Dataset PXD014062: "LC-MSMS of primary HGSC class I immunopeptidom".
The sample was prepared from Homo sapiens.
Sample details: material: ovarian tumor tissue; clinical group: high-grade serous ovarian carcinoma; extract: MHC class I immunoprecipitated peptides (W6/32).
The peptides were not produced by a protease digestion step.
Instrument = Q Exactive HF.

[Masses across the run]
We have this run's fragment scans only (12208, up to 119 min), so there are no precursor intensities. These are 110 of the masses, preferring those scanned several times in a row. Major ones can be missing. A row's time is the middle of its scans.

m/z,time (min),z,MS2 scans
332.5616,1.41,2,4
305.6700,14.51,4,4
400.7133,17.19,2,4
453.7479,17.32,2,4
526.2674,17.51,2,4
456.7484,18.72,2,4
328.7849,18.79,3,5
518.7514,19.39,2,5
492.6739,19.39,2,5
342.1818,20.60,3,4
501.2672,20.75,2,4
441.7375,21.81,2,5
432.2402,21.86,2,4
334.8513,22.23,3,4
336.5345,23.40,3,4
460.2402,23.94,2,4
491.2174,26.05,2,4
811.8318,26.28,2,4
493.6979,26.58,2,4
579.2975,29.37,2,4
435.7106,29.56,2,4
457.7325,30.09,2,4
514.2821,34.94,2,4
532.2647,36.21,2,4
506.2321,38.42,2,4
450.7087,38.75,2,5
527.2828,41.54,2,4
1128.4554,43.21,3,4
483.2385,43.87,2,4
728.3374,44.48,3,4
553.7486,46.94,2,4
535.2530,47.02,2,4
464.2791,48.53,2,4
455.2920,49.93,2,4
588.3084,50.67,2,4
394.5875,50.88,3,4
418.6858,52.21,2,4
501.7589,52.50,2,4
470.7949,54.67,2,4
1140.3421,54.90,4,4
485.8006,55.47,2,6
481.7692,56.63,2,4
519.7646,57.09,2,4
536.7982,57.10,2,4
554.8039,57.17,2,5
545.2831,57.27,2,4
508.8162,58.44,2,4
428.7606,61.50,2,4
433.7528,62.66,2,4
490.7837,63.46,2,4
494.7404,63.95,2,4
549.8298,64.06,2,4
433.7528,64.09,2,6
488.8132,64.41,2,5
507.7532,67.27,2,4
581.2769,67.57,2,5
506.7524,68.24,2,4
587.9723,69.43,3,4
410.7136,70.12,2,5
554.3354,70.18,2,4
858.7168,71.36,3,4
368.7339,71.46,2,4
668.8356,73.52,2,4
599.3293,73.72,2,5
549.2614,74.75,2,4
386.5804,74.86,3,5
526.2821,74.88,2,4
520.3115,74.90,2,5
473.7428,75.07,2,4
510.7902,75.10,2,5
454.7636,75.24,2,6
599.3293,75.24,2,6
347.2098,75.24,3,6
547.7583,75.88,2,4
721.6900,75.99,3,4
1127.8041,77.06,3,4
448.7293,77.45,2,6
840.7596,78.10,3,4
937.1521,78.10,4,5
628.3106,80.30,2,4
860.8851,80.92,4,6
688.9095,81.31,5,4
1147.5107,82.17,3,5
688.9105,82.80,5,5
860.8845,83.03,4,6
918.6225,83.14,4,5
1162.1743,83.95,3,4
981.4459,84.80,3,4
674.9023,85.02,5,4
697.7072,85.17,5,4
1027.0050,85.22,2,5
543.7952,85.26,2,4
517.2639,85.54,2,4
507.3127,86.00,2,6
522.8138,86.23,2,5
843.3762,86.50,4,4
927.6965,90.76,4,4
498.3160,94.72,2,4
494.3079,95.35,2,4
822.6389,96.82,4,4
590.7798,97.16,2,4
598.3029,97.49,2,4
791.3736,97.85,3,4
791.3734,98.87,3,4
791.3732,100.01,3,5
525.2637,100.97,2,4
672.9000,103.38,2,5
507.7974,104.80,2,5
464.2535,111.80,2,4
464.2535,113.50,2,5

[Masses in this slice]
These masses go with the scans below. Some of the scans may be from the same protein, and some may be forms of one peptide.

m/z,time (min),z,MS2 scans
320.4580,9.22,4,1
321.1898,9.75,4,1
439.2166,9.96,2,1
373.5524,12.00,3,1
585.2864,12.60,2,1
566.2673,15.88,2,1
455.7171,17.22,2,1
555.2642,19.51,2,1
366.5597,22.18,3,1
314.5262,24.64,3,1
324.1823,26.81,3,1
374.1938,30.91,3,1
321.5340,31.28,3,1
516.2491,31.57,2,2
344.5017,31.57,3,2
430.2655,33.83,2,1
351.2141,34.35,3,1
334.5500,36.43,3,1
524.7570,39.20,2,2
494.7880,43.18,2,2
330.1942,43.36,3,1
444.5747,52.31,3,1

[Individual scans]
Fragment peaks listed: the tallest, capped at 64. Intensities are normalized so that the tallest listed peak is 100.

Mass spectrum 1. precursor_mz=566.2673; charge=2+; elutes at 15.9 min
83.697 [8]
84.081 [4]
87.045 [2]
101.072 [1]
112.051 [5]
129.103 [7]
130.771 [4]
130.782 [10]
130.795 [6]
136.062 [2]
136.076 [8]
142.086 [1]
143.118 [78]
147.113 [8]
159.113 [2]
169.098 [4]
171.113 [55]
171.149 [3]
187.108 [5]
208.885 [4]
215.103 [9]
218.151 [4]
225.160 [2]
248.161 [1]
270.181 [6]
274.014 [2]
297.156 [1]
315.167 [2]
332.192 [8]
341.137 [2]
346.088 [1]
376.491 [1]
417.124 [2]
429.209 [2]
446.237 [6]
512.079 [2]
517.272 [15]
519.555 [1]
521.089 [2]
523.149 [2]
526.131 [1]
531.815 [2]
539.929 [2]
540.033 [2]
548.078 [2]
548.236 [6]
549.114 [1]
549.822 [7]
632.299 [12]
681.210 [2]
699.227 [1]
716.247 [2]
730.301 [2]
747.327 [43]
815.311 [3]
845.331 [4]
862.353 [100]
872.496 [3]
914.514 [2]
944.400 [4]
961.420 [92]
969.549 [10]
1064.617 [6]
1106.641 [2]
Proposed sequence: AVVDDDANNAK
Certainty: firm, 99%
From: CD81 antigen (CD81, P60033)
Interpreted peaks: [(84.08, "K-NH3 immonium"), (129.10, "y1-H2O"), (143.12, "a2"), (147.11, "y1"), (171.11, "b2"), (187.11, "VD-CO internal"), (215.10, "VD internal"), (218.15, "y2"), (270.18, "b3"), (315.17, "y3-NH3"), (332.19, "y3"), (346.09, "DDD internal"), (417.12, "DDDA internal"), (429.21, "y4-NH3"), (446.24, "y4"), (517.27, "y5"), (632.30, "y6"), (730.30, "y7-NH3"), (747.33, "y7"), (845.33, "y8-NH3"), (862.35, "y8"), (944.40, "y9-NH3"), (961.42, "y9")]

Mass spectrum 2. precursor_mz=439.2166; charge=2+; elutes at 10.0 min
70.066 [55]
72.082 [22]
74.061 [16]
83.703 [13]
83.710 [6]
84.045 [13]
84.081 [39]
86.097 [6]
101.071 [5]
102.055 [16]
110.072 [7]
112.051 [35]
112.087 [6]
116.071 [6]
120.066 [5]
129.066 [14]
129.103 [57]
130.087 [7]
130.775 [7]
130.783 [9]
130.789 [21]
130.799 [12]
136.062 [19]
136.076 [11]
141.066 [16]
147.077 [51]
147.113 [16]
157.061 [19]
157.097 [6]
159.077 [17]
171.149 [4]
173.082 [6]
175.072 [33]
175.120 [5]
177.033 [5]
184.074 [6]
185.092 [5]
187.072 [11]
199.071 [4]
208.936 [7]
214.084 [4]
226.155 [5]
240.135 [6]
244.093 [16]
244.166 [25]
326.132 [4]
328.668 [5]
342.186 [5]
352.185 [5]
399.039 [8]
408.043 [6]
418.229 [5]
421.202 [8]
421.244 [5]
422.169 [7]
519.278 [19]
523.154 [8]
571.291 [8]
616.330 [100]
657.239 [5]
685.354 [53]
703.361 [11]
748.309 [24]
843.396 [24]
Proposed sequence: SSSPTSSPK
Certainty: firm, 99%
From: KAT8 regulatory NSL complex subunit 3 (KANSL3, Q9P2N6)
Interpreted peaks: [(70.07, "P immonium"), (74.06, "T immonium"), (84.08, "K-NH3 immonium"), (129.10, "y1-H2O"), (130.09, "y1-NH3"), (147.08, "a2"), (147.11, "y1"), (157.06, "b2-H2O"), (157.10, "SP-CO internal"), (175.07, "b2"), (185.09, "SP internal"), (226.16, "y2-H2O"), (244.09, "b3-H2O"), (244.17, "y2"), (352.19, "y7++"), (418.23, "y4"), (519.28, "y5"), (616.33, "y6"), (685.35, "y7-H2O"), (703.36, "y7")]

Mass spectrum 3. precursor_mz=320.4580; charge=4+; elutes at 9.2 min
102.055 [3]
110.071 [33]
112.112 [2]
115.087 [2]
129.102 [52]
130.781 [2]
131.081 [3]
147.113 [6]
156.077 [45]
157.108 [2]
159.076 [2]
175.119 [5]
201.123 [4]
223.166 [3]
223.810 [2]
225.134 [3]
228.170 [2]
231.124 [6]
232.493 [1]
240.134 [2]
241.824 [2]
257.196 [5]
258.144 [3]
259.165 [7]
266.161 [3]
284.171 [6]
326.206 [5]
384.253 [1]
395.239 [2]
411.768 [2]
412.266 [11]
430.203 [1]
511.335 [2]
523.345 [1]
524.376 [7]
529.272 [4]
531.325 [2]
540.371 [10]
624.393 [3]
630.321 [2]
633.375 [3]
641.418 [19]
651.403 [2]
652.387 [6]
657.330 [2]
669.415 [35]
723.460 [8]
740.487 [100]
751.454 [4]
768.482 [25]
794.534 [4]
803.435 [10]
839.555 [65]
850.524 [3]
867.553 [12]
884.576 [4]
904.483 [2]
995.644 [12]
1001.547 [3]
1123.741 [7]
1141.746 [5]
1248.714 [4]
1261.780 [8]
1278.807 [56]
Proposed sequence: RRVKEVVKKH
Certainty: firm, 98%
From: Heat shock protein HSP 90-beta (HSP90AB1, P08238) (or a close relative)
Interpreted peaks: [(102.06, "E immonium"), (110.07, "H immonium"), (156.08, "y1"), (157.11, "b2++"), (223.81, "b5+++"), (266.16, "y2-H2O"), (284.17, "y2"), (326.21, "b5-H2O++"), (395.24, "y3-NH3"), (412.27, "y3"), (511.34, "y4"), (523.35, "b4-NH3"), (540.37, "b4"), (641.42, "a5"), (651.40, "b5-H2O"), (652.39, "b5-NH3"), (669.42, "b5"), (740.49, "a6"), (751.45, "b6-NH3"), (768.48, "b6"), (839.56, "a7"), (850.52, "b7-NH3"), (867.55, "b7"), (995.64, "b8"), (1123.74, "b9"), (1278.81, "parent")]

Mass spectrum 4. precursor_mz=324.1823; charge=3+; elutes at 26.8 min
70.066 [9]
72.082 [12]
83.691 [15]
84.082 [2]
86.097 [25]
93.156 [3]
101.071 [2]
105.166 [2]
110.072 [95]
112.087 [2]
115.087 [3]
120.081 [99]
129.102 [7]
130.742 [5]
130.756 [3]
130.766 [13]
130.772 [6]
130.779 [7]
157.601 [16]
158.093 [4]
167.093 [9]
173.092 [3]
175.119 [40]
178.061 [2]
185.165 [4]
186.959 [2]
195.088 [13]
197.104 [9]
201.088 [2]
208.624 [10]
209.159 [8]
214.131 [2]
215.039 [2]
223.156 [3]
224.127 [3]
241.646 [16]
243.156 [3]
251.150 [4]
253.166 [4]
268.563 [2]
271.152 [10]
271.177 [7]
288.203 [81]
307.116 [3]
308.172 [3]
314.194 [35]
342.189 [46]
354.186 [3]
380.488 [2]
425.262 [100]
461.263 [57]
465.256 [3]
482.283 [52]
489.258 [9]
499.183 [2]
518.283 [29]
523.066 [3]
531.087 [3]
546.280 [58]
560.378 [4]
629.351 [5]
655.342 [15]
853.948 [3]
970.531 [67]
Proposed sequence: GRGAFGHLR
Certainty: firm, 99%
From: Leucine-rich repeat-containing protein 41 (LRRC41, Q15345)
Interpreted peaks: [(86.10, "L/I immonium"), (110.07, "H immonium"), (112.09, "R-NH3 immonium"), (120.08, "F immonium"), (158.09, "y1-NH3"), (167.09, "GH-CO internal"), (175.12, "y1"), (195.09, "GH internal"), (197.10, "b2-NH3"), (214.13, "b2"), (223.16, "HL-CO internal"), (241.65, "y4++"), (243.16, "a3"), (251.15, "HL internal"), (271.15, "b3"), (271.18, "y2-NH3"), (288.20, "y2"), (308.17, "GHL internal"), (314.19, "a4"), (342.19, "b4"), (425.26, "y3"), (461.26, "a5"), (465.26, "y4-NH3"), (482.28, "y4"), (489.26, "b5"), (518.28, "a6"), (546.28, "b6"), (629.35, "y5"), (970.53, "parent")]

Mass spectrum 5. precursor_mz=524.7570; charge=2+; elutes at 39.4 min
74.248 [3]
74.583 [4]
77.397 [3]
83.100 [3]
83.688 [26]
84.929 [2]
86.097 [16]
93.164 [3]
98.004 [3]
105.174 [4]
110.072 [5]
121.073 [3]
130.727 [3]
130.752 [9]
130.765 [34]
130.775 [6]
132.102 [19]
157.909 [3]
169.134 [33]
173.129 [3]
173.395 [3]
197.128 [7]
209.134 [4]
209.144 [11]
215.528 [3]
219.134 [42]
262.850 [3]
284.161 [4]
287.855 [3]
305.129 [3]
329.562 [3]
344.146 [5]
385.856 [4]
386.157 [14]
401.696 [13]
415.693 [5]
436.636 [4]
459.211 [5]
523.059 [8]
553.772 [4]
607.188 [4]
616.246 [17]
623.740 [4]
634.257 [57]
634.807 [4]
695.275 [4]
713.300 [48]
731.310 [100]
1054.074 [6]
Proposed sequence: unidentified

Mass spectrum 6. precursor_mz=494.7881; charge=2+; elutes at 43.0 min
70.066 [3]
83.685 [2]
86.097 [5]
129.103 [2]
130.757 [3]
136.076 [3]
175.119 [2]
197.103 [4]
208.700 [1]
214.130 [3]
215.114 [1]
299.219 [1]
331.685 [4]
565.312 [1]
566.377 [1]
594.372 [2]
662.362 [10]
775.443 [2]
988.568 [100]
Proposed sequence: GRIPGIYGR
Certainty: firm, 99%
From: Structural maintenance of chromosomes protein 4 (SMC4, Q9NTJ3)
Interpreted peaks: [(70.07, "P immonium"), (86.10, "L/I immonium"), (136.08, "Y immonium"), (175.12, "y1"), (197.10, "b2-NH3"), (214.13, "b2"), (215.11, "y2-NH3"), (299.22, "a3"), (331.69, "y6++"), (565.31, "y5"), (566.38, "a6"), (594.37, "b6"), (662.36, "y6"), (775.44, "y7"), (988.57, "parent")]

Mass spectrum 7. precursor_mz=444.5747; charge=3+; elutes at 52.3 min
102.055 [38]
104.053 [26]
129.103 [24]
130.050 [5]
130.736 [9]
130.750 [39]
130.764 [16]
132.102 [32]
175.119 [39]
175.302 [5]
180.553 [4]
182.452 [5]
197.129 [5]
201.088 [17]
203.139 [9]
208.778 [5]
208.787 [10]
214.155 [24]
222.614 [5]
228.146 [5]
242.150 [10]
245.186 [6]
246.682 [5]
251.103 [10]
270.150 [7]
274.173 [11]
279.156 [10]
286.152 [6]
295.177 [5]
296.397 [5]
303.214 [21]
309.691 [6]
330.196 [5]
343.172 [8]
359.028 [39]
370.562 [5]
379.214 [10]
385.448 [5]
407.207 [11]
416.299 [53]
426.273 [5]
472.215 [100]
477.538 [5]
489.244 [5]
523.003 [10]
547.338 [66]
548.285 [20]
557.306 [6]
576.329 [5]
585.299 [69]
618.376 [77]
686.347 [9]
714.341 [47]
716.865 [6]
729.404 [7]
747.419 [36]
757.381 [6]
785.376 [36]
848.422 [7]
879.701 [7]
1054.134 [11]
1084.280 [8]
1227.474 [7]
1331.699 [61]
Proposed sequence: ARDEIEAMIKR
Certainty: firm, 99%
From: Protein mono-ADP-ribosyltransferase PARP14 (PARP14, Q460N5)
Interpreted peaks: [(102.06, "E immonium"), (104.05, "M immonium"), (175.12, "y1"), (201.09, "EA internal"), (228.15, "b2"), (274.17, "y4++"), (303.21, "y2"), (309.69, "y5++"), (343.17, "b3"), (416.30, "y3"), (472.22, "b4"), (547.34, "y4"), (557.31, "a5"), (585.30, "b5"), (618.38, "y5"), (686.35, "a6"), (714.34, "b6"), (729.40, "y6-H2O"), (747.42, "y6"), (757.38, "a7"), (785.38, "b7")]

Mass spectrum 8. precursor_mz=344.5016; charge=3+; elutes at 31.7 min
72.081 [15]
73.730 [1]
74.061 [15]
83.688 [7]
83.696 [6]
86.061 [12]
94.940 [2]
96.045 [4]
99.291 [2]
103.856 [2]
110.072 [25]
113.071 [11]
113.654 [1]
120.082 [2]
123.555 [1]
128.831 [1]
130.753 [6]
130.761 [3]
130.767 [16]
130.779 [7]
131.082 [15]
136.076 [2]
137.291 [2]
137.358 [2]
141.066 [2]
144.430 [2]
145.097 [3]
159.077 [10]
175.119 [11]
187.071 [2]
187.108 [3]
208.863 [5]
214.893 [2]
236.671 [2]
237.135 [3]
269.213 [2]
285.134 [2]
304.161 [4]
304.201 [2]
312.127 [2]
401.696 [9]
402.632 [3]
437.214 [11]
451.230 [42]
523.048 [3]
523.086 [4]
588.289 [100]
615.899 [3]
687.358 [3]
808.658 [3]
Proposed sequence: GTADVHFER
Certainty: firm, 99%
From: THO complex subunit 4 (ALYREF, Q86V81)
Interpreted peaks: [(72.08, "V immonium"), (74.06, "T immonium"), (110.07, "H immonium"), (120.08, "F immonium"), (131.08, "a2"), (141.07, "b2-H2O"), (159.08, "b2"), (175.12, "y1"), (187.07, "AD internal"), (237.14, "VH internal"), (285.13, "HF internal"), (304.16, "y2"), (401.70, "y6++"), (437.21, "y7++"), (451.23, "y3"), (588.29, "y4"), (687.36, "y5")]

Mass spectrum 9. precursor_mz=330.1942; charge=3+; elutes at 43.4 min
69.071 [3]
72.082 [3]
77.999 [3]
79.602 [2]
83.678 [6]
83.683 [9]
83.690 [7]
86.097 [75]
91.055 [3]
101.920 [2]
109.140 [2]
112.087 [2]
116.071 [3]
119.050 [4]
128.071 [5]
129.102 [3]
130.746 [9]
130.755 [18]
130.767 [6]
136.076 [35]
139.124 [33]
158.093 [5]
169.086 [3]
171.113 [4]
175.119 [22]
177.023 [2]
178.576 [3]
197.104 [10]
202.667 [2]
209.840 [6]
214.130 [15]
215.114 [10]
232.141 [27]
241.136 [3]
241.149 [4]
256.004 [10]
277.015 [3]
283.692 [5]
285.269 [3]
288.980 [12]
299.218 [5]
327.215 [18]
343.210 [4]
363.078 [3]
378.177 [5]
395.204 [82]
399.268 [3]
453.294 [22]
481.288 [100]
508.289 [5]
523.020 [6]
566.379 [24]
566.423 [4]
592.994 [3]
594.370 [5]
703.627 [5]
Same neutral mass as scan 6, at another charge and at about the same time. The peaks in common include scan 6's b2, b6 and y1.
Proposed sequence: GRIPGIYGR
Certainty: firm, 99%
From: Structural maintenance of chromosomes protein 4 (SMC4, Q9NTJ3)
Interpreted peaks: [(86.10, "L/I immonium"), (112.09, "R-NH3 immonium"), (136.08, "Y immonium"), (158.09, "y1-NH3"), (171.11, "GI internal"), (175.12, "y1"), (197.10, "b2-NH3"), (214.13, "b2"), (215.11, "y2-NH3"), (232.14, "y2"), (241.15, "b5++"), (299.22, "a3"), (327.22, "b3"), (378.18, "y3-NH3"), (395.20, "y3"), (453.29, "a5"), (481.29, "b5"), (508.29, "y4"), (566.38, "a6"), (594.37, "b6")]

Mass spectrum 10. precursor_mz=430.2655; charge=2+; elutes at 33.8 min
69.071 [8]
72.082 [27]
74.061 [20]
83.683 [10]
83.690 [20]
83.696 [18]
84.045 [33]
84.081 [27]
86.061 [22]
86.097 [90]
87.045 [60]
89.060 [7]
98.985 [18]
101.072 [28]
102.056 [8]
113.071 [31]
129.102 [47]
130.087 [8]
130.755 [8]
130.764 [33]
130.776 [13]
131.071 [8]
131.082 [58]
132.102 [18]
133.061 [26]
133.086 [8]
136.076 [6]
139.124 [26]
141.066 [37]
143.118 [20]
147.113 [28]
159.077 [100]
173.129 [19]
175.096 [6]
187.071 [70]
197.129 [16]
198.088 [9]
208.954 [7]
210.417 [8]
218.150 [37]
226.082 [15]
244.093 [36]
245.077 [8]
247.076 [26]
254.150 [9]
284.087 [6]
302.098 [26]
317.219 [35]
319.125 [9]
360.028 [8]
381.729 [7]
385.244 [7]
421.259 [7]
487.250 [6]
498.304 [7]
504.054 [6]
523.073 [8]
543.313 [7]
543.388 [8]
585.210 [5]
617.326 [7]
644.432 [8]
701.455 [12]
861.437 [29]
Proposed sequence: GTGTIIVAK
Certainty: firm, 99%
From: Protocadherin Fat 1 (FAT1, Q14517)
Interpreted peaks: [(72.08, "V immonium"), (74.06, "T immonium"), (84.08, "K-NH3 immonium"), (86.10, "L/I immonium"), (129.10, "y1-H2O"), (130.09, "y1-NH3"), (131.08, "a2"), (141.07, "b2-H2O"), (147.11, "y1"), (159.08, "b2"), (198.09, "b3-H2O"), (218.15, "y2"), (317.22, "y3"), (385.24, "GTII internal"), (421.26, "parent-H2O++"), (543.31, "b6"), (543.39, "y5"), (644.43, "y6"), (701.46, "y7")]

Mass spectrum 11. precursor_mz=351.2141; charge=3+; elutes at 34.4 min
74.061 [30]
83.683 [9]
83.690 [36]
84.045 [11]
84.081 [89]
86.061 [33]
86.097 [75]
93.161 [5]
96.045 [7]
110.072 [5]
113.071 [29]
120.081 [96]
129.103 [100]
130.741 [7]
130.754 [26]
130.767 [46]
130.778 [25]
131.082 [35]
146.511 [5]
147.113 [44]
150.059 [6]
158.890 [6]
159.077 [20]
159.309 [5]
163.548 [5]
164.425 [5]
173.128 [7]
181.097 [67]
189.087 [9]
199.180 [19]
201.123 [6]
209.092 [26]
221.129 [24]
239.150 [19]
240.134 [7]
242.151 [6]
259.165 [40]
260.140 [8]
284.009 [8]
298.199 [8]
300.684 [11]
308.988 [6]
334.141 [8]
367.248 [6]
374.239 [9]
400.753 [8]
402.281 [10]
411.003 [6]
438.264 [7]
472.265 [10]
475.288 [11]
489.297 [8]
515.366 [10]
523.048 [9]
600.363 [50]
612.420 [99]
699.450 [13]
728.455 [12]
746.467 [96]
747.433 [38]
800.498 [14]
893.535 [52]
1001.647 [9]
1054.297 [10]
Proposed sequence: unassigned

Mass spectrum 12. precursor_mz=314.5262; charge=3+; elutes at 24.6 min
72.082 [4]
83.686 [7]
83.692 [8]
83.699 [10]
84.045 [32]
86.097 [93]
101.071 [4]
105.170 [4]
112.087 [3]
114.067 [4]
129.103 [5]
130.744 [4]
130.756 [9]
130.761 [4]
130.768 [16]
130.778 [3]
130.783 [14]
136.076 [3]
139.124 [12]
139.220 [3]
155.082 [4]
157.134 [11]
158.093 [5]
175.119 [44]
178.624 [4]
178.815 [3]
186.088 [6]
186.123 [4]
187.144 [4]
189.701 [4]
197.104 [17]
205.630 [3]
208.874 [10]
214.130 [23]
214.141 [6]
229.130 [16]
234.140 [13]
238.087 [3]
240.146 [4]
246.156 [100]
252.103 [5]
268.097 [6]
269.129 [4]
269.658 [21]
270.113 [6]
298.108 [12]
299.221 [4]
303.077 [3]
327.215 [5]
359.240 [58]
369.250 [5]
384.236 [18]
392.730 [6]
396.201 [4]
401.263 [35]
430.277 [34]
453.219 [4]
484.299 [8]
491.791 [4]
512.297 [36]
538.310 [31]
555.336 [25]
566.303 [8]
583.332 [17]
Proposed sequence: GRIGQAIAR
Certainty: firm, 99%
From: Glyoxylate reductase/hydroxypyruvate reductase (GRHPR, Q9UBQ7)
Interpreted peaks: [(84.05, "Q-NH3 immonium"), (86.10, "L/I immonium"), (101.07, "Q immonium"), (112.09, "R-NH3 immonium"), (158.09, "y1-NH3"), (175.12, "y1"), (186.09, "GQ internal"), (197.10, "b2-NH3"), (214.13, "b2"), (229.13, "y2-NH3"), (246.16, "y2"), (299.22, "a3"), (327.22, "b3"), (359.24, "y3"), (384.24, "b4"), (430.28, "y4"), (484.30, "a5"), (512.30, "b5"), (555.34, "a6"), (566.30, "b6-NH3"), (583.33, "b6")]

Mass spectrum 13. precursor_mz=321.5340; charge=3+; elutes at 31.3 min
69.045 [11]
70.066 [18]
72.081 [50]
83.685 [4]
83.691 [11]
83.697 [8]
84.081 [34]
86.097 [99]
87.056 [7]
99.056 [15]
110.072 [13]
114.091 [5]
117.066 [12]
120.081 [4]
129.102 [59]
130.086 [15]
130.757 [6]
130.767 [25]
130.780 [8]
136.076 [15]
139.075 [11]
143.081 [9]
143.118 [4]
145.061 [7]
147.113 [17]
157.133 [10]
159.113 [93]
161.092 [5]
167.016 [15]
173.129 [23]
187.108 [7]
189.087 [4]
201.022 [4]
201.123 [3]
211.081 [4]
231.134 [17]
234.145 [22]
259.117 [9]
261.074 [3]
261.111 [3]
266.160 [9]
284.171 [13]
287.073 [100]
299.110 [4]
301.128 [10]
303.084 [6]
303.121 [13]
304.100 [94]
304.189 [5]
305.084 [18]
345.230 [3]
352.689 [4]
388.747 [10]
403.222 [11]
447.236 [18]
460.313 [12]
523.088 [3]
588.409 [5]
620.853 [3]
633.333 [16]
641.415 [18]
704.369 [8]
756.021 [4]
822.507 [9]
Proposed sequence: SVSTKLISK
Certainty: firm, 99%
From: Ubinuclein-2 (UBN2, Q6ZU65)
Interpreted peaks: [(72.08, "V immonium"), (84.08, "K-NH3 immonium"), (86.10, "L/I immonium"), (129.10, "y1-H2O"), (130.09, "y1-NH3"), (147.11, "y1"), (159.11, "a2"), (187.11, "b2"), (234.15, "y2"), (345.23, "y6++"), (388.75, "y7++"), (460.31, "y4"), (588.41, "y5")]

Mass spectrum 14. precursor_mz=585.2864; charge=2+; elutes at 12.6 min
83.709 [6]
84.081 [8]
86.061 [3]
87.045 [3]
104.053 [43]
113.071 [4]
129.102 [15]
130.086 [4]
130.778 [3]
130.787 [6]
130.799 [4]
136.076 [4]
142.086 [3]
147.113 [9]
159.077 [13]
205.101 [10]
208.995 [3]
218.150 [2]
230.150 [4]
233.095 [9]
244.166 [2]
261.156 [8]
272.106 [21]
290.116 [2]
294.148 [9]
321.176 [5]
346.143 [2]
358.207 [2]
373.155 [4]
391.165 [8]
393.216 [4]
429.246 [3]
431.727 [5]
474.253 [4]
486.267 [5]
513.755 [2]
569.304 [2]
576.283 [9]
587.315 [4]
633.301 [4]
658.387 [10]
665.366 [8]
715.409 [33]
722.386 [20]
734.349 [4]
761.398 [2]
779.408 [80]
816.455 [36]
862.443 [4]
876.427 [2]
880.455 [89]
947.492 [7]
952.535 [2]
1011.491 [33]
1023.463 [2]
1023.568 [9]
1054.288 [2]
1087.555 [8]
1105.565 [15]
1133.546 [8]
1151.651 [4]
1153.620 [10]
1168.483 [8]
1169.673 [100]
Proposed sequence: GTMTGGGSKVM[Oxidation]K
Certainty: firm, 99%
From: Structural maintenance of chromosomes protein 4 (SMC4, Q9NTJ3)
Interpreted peaks: [(84.08, "K-NH3 immonium"), (104.05, "M immonium"), (129.10, "y1-H2O"), (130.09, "y1-NH3"), (147.11, "y1"), (159.08, "b2"), (205.10, "TM-CO internal"), (230.15, "y2-CH4SO"), (233.10, "TM internal"), (272.11, "b3-H2O"), (290.12, "b3"), (294.15, "y2"), (373.16, "b4-H2O"), (391.17, "b4"), (393.22, "y3"), (431.73, "y9-H2O++"), (576.28, "parent-H2O++"), (658.39, "y7-CH4SO"), (665.37, "y6"), (715.41, "y8-CH4SO"), (722.39, "y7"), (761.40, "y8-H2O"), (779.41, "y8"), (816.46, "y9-CH4SO"), (862.44, "y9-H2O"), (876.43, "b10"), (880.46, "y9"), (947.49, "y10-CH4SO"), (1011.49, "y10"), (1023.46, "b11")]

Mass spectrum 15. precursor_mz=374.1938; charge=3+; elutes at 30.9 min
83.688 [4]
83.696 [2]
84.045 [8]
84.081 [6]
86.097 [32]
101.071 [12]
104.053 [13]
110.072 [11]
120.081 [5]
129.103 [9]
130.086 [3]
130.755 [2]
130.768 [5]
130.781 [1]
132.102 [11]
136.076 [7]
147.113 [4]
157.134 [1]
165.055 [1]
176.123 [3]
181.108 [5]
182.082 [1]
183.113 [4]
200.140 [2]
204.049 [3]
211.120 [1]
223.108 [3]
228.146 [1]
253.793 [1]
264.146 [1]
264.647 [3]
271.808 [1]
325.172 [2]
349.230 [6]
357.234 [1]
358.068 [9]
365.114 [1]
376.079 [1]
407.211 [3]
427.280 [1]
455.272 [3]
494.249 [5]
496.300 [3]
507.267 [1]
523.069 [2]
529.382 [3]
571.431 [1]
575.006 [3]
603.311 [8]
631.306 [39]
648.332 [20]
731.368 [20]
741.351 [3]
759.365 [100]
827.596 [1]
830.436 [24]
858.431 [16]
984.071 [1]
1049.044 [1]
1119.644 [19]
Proposed sequence: ARHEHQVML
Certainty: firm, 99%
From: Non-POU domain-containing octamer-binding protein (NONO, Q15233)
Interpreted peaks: [(84.05, "E-H2O immonium"), (86.10, "L/I immonium"), (101.07, "Q immonium"), (104.05, "M immonium"), (110.07, "H immonium"), (132.10, "y1"), (211.12, "b2-NH3"), (228.15, "b2"), (494.25, "b4"), (603.31, "a5"), (631.31, "b5"), (731.37, "a6"), (741.35, "b6-H2O"), (759.37, "b6"), (830.44, "a7"), (858.43, "b7")]

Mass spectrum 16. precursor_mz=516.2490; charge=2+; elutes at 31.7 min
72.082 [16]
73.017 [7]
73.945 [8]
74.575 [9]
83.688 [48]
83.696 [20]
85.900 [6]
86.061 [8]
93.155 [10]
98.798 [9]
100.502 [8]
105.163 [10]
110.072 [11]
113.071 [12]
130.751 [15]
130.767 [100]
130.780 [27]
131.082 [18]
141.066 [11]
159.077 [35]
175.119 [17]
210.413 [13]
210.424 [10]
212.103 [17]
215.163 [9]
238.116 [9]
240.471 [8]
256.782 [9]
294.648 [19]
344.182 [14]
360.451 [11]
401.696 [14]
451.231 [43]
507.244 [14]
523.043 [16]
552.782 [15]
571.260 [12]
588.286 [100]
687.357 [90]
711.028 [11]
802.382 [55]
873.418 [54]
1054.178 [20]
The same neutral mass as scan 8, in a different charge state and at about the same time. Recurring here: that scan's b2, y1, y3, y4, y5 and y6++.
Proposed sequence: GTADVHFER
Certainty: firm, 99%
From: THO complex subunit 4 (ALYREF, Q86V81)
Interpreted peaks: [(72.08, "V immonium"), (110.07, "H immonium"), (131.08, "a2"), (141.07, "b2-H2O"), (159.08, "b2"), (175.12, "y1"), (212.10, "b3-H2O"), (294.65, "y4++"), (344.18, "y5++"), (401.70, "y6++"), (451.23, "y3"), (507.24, "parent-H2O++"), (571.26, "y4-NH3"), (588.29, "y4"), (687.36, "y5"), (802.38, "y6"), (873.42, "y7")]

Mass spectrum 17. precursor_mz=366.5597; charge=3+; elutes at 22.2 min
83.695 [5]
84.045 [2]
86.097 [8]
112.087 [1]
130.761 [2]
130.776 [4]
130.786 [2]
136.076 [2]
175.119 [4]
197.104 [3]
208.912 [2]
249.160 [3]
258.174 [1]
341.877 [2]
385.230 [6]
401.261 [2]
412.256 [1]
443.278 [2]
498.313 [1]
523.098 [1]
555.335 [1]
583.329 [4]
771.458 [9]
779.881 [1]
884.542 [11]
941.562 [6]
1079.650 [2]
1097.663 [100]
Proposed sequence: GRIGQAIARR
Certainty: good, 90%
From: Glyoxylate reductase/hydroxypyruvate reductase (GRHPR, Q9UBQ7)
Interpreted peaks: [(84.05, "Q-NH3 immonium"), (86.10, "L/I immonium"), (112.09, "R-NH3 immonium"), (175.12, "y1"), (197.10, "b2-NH3"), (258.17, "y4++"), (385.23, "y3-NH3"), (498.31, "y4-NH3"), (555.34, "a6"), (583.33, "b6"), (771.46, "y7"), (884.54, "y8"), (1097.66, "parent")]

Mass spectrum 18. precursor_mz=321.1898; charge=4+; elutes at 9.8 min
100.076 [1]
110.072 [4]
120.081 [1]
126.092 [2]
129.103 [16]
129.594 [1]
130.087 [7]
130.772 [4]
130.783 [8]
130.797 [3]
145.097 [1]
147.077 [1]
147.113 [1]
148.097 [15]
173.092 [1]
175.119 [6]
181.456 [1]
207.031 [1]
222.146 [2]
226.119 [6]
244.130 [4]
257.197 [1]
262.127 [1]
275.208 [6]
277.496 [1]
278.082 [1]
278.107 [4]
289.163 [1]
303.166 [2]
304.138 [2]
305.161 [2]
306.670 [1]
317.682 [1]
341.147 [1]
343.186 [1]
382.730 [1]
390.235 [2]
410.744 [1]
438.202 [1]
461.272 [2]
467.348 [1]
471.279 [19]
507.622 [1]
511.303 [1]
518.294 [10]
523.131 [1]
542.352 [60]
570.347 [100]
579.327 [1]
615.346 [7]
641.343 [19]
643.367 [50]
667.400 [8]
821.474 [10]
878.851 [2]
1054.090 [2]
Proposed sequence: RRSAVPPGADKK
Certainty: firm, 99%
From: Small ribosomal subunit protein eS10 (RPS10, P46783)
Interpreted peaks: [(129.10, "y1-H2O"), (129.59, "y2-NH3++"), (130.09, "y1-NH3"), (147.11, "y1"), (226.12, "PGA internal"), (244.13, "DK internal"), (257.20, "y2-H2O"), (275.21, "y2"), (341.15, "PGAD internal"), (382.73, "b7++"), (390.24, "y3"), (438.20, "PPGAD internal"), (461.27, "y4"), (471.28, "b4"), (518.29, "y5"), (542.35, "a5"), (570.35, "b5"), (615.35, "y6"), (667.40, "b6"), (821.47, "b8")]

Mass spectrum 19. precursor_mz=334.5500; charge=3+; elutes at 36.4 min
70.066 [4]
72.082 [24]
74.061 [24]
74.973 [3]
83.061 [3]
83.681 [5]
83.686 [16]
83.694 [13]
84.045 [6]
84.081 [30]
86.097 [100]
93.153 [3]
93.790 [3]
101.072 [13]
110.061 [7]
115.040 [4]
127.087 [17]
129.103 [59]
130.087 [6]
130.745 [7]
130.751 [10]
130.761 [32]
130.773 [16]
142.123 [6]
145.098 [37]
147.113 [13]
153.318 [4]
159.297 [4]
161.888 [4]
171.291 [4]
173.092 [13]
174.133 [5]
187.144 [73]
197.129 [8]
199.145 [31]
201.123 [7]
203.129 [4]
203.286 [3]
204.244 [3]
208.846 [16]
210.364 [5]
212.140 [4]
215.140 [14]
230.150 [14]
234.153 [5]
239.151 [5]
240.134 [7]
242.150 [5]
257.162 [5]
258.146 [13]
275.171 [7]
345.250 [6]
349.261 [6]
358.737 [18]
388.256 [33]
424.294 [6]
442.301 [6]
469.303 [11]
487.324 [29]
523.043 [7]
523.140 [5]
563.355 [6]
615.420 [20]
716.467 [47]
Proposed sequence: ATITKVLQK
Certainty: firm, 99%
From: 3'-5' exoribonuclease HELZ2 (HELZ2, Q9BYK8)
Interpreted peaks: [(72.08, "V immonium"), (74.06, "y1++"), (84.05, "Q-NH3 immonium"), (84.08, "K-NH3 immonium"), (86.10, "L/I immonium"), (101.07, "Q immonium"), (129.10, "y1-H2O"), (130.09, "y1-NH3"), (145.10, "a2"), (147.11, "y1"), (173.09, "b2"), (187.14, "TI-CO internal"), (197.13, "TI-H2O internal"), (212.14, "TK-H2O internal"), (215.14, "TI internal"), (230.15, "TK internal"), (242.15, "LQ internal"), (257.16, "y2-H2O"), (258.15, "y2-NH3"), (275.17, "y2"), (358.74, "y6++"), (388.26, "y3"), (442.30, "ITKV internal"), (487.32, "y4"), (615.42, "y5"), (716.47, "y6")]

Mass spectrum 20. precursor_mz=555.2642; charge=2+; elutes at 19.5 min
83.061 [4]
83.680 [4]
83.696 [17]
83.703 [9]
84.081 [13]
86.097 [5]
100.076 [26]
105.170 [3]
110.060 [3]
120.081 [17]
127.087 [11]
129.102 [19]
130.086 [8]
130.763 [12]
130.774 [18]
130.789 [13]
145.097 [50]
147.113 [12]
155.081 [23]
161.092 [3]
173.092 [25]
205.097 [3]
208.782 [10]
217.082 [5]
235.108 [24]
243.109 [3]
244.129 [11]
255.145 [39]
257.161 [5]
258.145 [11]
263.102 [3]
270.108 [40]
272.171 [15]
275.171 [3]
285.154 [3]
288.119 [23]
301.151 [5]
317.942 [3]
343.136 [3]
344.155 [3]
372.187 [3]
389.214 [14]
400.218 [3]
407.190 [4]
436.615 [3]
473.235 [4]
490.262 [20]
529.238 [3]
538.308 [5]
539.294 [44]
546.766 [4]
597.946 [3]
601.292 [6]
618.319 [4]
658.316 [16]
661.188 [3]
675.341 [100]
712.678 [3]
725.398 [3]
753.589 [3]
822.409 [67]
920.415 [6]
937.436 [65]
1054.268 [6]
Proposed sequence: ATDFGQTNQK
Certainty: firm, 99%
From: Collagen alpha-3(V) chain (COL5A3, P25940)
Interpreted peaks: [(84.08, "K-NH3 immonium"), (120.08, "F immonium"), (129.10, "y1-H2O"), (130.09, "y1-NH3"), (145.10, "a2"), (147.11, "y1"), (155.08, "b2-H2O"), (173.09, "b2"), (205.10, "FG internal"), (217.08, "TD internal"), (235.11, "DF-CO internal"), (243.11, "NQ internal"), (257.16, "y2-H2O"), (258.15, "y2-NH3"), (263.10, "DF internal"), (270.11, "b3-H2O"), (275.17, "y2"), (288.12, "b3"), (301.15, "y5-NH3++"), (344.16, "QTN internal"), (372.19, "y3-NH3"), (389.21, "y3"), (473.24, "y4-NH3"), (490.26, "y4"), (601.29, "y5-NH3"), (618.32, "y5"), (658.32, "y6-NH3"), (675.34, "y6"), (822.41, "y7"), (920.42, "y8-NH3"), (937.44, "y8")]

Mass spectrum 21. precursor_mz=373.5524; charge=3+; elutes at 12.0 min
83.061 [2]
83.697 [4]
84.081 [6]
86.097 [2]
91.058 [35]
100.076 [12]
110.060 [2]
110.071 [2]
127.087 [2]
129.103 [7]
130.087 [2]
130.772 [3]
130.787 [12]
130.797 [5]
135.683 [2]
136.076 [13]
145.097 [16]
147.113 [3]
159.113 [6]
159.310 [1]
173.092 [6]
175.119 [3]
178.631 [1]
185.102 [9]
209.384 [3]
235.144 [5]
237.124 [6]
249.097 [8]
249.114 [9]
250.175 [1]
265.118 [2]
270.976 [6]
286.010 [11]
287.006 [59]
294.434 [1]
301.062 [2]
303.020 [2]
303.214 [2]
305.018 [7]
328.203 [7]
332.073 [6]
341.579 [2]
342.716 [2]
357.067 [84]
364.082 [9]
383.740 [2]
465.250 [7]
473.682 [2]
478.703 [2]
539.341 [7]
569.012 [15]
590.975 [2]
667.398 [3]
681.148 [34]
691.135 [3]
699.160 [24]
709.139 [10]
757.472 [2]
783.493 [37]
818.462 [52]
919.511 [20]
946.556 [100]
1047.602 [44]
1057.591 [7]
Proposed sequence: ATYVQPRRK
Certainty: firm, 99%
From: Cleavage and polyadenylation specificity factor subunit 2 (CPSF2, Q9P2I0)
Interpreted peaks: [(84.08, "K-NH3 immonium"), (129.10, "y1-H2O"), (130.09, "y1-NH3"), (136.08, "Y immonium"), (145.10, "a2"), (147.11, "y1"), (173.09, "b2"), (303.21, "y2"), (342.72, "y5++"), (383.74, "y6-NH3++"), (539.34, "y4-NH3"), (667.40, "y5-NH3"), (783.49, "y6"), (946.56, "y7"), (1047.60, "y8")]

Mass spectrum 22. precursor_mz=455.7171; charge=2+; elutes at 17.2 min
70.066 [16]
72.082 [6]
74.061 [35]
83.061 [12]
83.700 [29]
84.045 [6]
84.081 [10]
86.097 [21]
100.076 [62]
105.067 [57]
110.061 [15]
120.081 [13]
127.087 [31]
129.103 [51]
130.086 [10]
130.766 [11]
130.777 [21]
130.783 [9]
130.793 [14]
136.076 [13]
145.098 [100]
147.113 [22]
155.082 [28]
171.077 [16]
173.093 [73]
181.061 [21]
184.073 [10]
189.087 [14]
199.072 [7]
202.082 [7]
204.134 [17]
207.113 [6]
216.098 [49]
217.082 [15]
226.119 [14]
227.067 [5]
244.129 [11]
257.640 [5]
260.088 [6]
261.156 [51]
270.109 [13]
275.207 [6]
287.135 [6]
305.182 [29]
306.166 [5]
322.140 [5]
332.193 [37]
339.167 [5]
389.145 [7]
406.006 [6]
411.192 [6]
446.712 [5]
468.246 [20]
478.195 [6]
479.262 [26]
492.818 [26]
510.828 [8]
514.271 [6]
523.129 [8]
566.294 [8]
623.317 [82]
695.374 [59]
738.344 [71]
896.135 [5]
Proposed sequence: ATDGSFANK
Certainty: firm, 99%
From: Myomegalin (PDE4DIP, Q5VU43)
Interpreted peaks: [(74.06, "T immonium"), (84.08, "K-NH3 immonium"), (120.08, "F immonium"), (129.10, "y1-H2O"), (130.09, "y1-NH3"), (145.10, "a2"), (147.11, "y1"), (155.08, "b2-H2O"), (173.09, "b2"), (189.09, "TD-CO internal"), (199.07, "TD-H2O internal"), (217.08, "TD internal"), (244.13, "y2-NH3"), (260.09, "DGS internal"), (261.16, "y2"), (270.11, "b3-H2O"), (332.19, "y3"), (411.19, "y8-H2O++"), (446.71, "parent-H2O++"), (479.26, "y4"), (566.29, "y5"), (623.32, "y6"), (738.34, "y7")]

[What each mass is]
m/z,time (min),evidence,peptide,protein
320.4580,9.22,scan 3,RRVKEVVKKH,HSP90AB1 (or a close relative)
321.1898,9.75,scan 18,RRSAVPPGADKK,RPS10
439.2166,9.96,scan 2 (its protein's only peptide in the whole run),SSSPTSSPK,KANSL3 (rests on one peptide)
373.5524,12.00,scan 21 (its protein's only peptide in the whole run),ATYVQPRRK,CPSF2 (rests on one peptide)
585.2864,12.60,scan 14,GTMTGGGSKVM[Oxidation]K,SMC4
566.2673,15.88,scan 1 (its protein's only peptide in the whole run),AVVDDDANNAK,CD81 (rests on one peptide)
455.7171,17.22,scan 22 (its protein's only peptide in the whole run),ATDGSFANK,PDE4DIP (rests on one peptide)
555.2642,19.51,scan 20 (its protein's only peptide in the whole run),ATDFGQTNQK,COL5A3 (rests on one peptide)
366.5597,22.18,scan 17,GRIGQAIARR,GRHPR
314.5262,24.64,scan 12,GRIGQAIAR,GRHPR
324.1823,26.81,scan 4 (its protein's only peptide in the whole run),GRGAFGHLR,LRRC41 (rests on one peptide)
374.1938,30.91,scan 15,ARHEHQVML,NONO
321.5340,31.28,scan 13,SVSTKLISK,UBN2
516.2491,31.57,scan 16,GTADVHFER,ALYREF
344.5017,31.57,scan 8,GTADVHFER,ALYREF
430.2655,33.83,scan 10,GTGTIIVAK,FAT1
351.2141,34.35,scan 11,unlabelled,-
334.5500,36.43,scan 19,ATITKVLQK,HELZ2
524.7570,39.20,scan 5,unlabelled,-
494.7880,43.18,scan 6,GRIPGIYGR,SMC4
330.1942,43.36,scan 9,GRIPGIYGR,SMC4
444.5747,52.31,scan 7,ARDEIEAMIKR,PARP14

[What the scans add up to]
- Scans 6, 9 and 14: 2 peptides of Structural maintenance of chromosomes protein 4 (SMC4, Q9NTJ3). These scans cover residues 610-618 and 749-760 of its 1288 residues.
- Scans 12 and 17: 2 peptides of Glyoxylate reductase/hydroxypyruvate reductase (GRHPR, Q9UBQ7). These scans cover residues 162-171 of its 328 residues.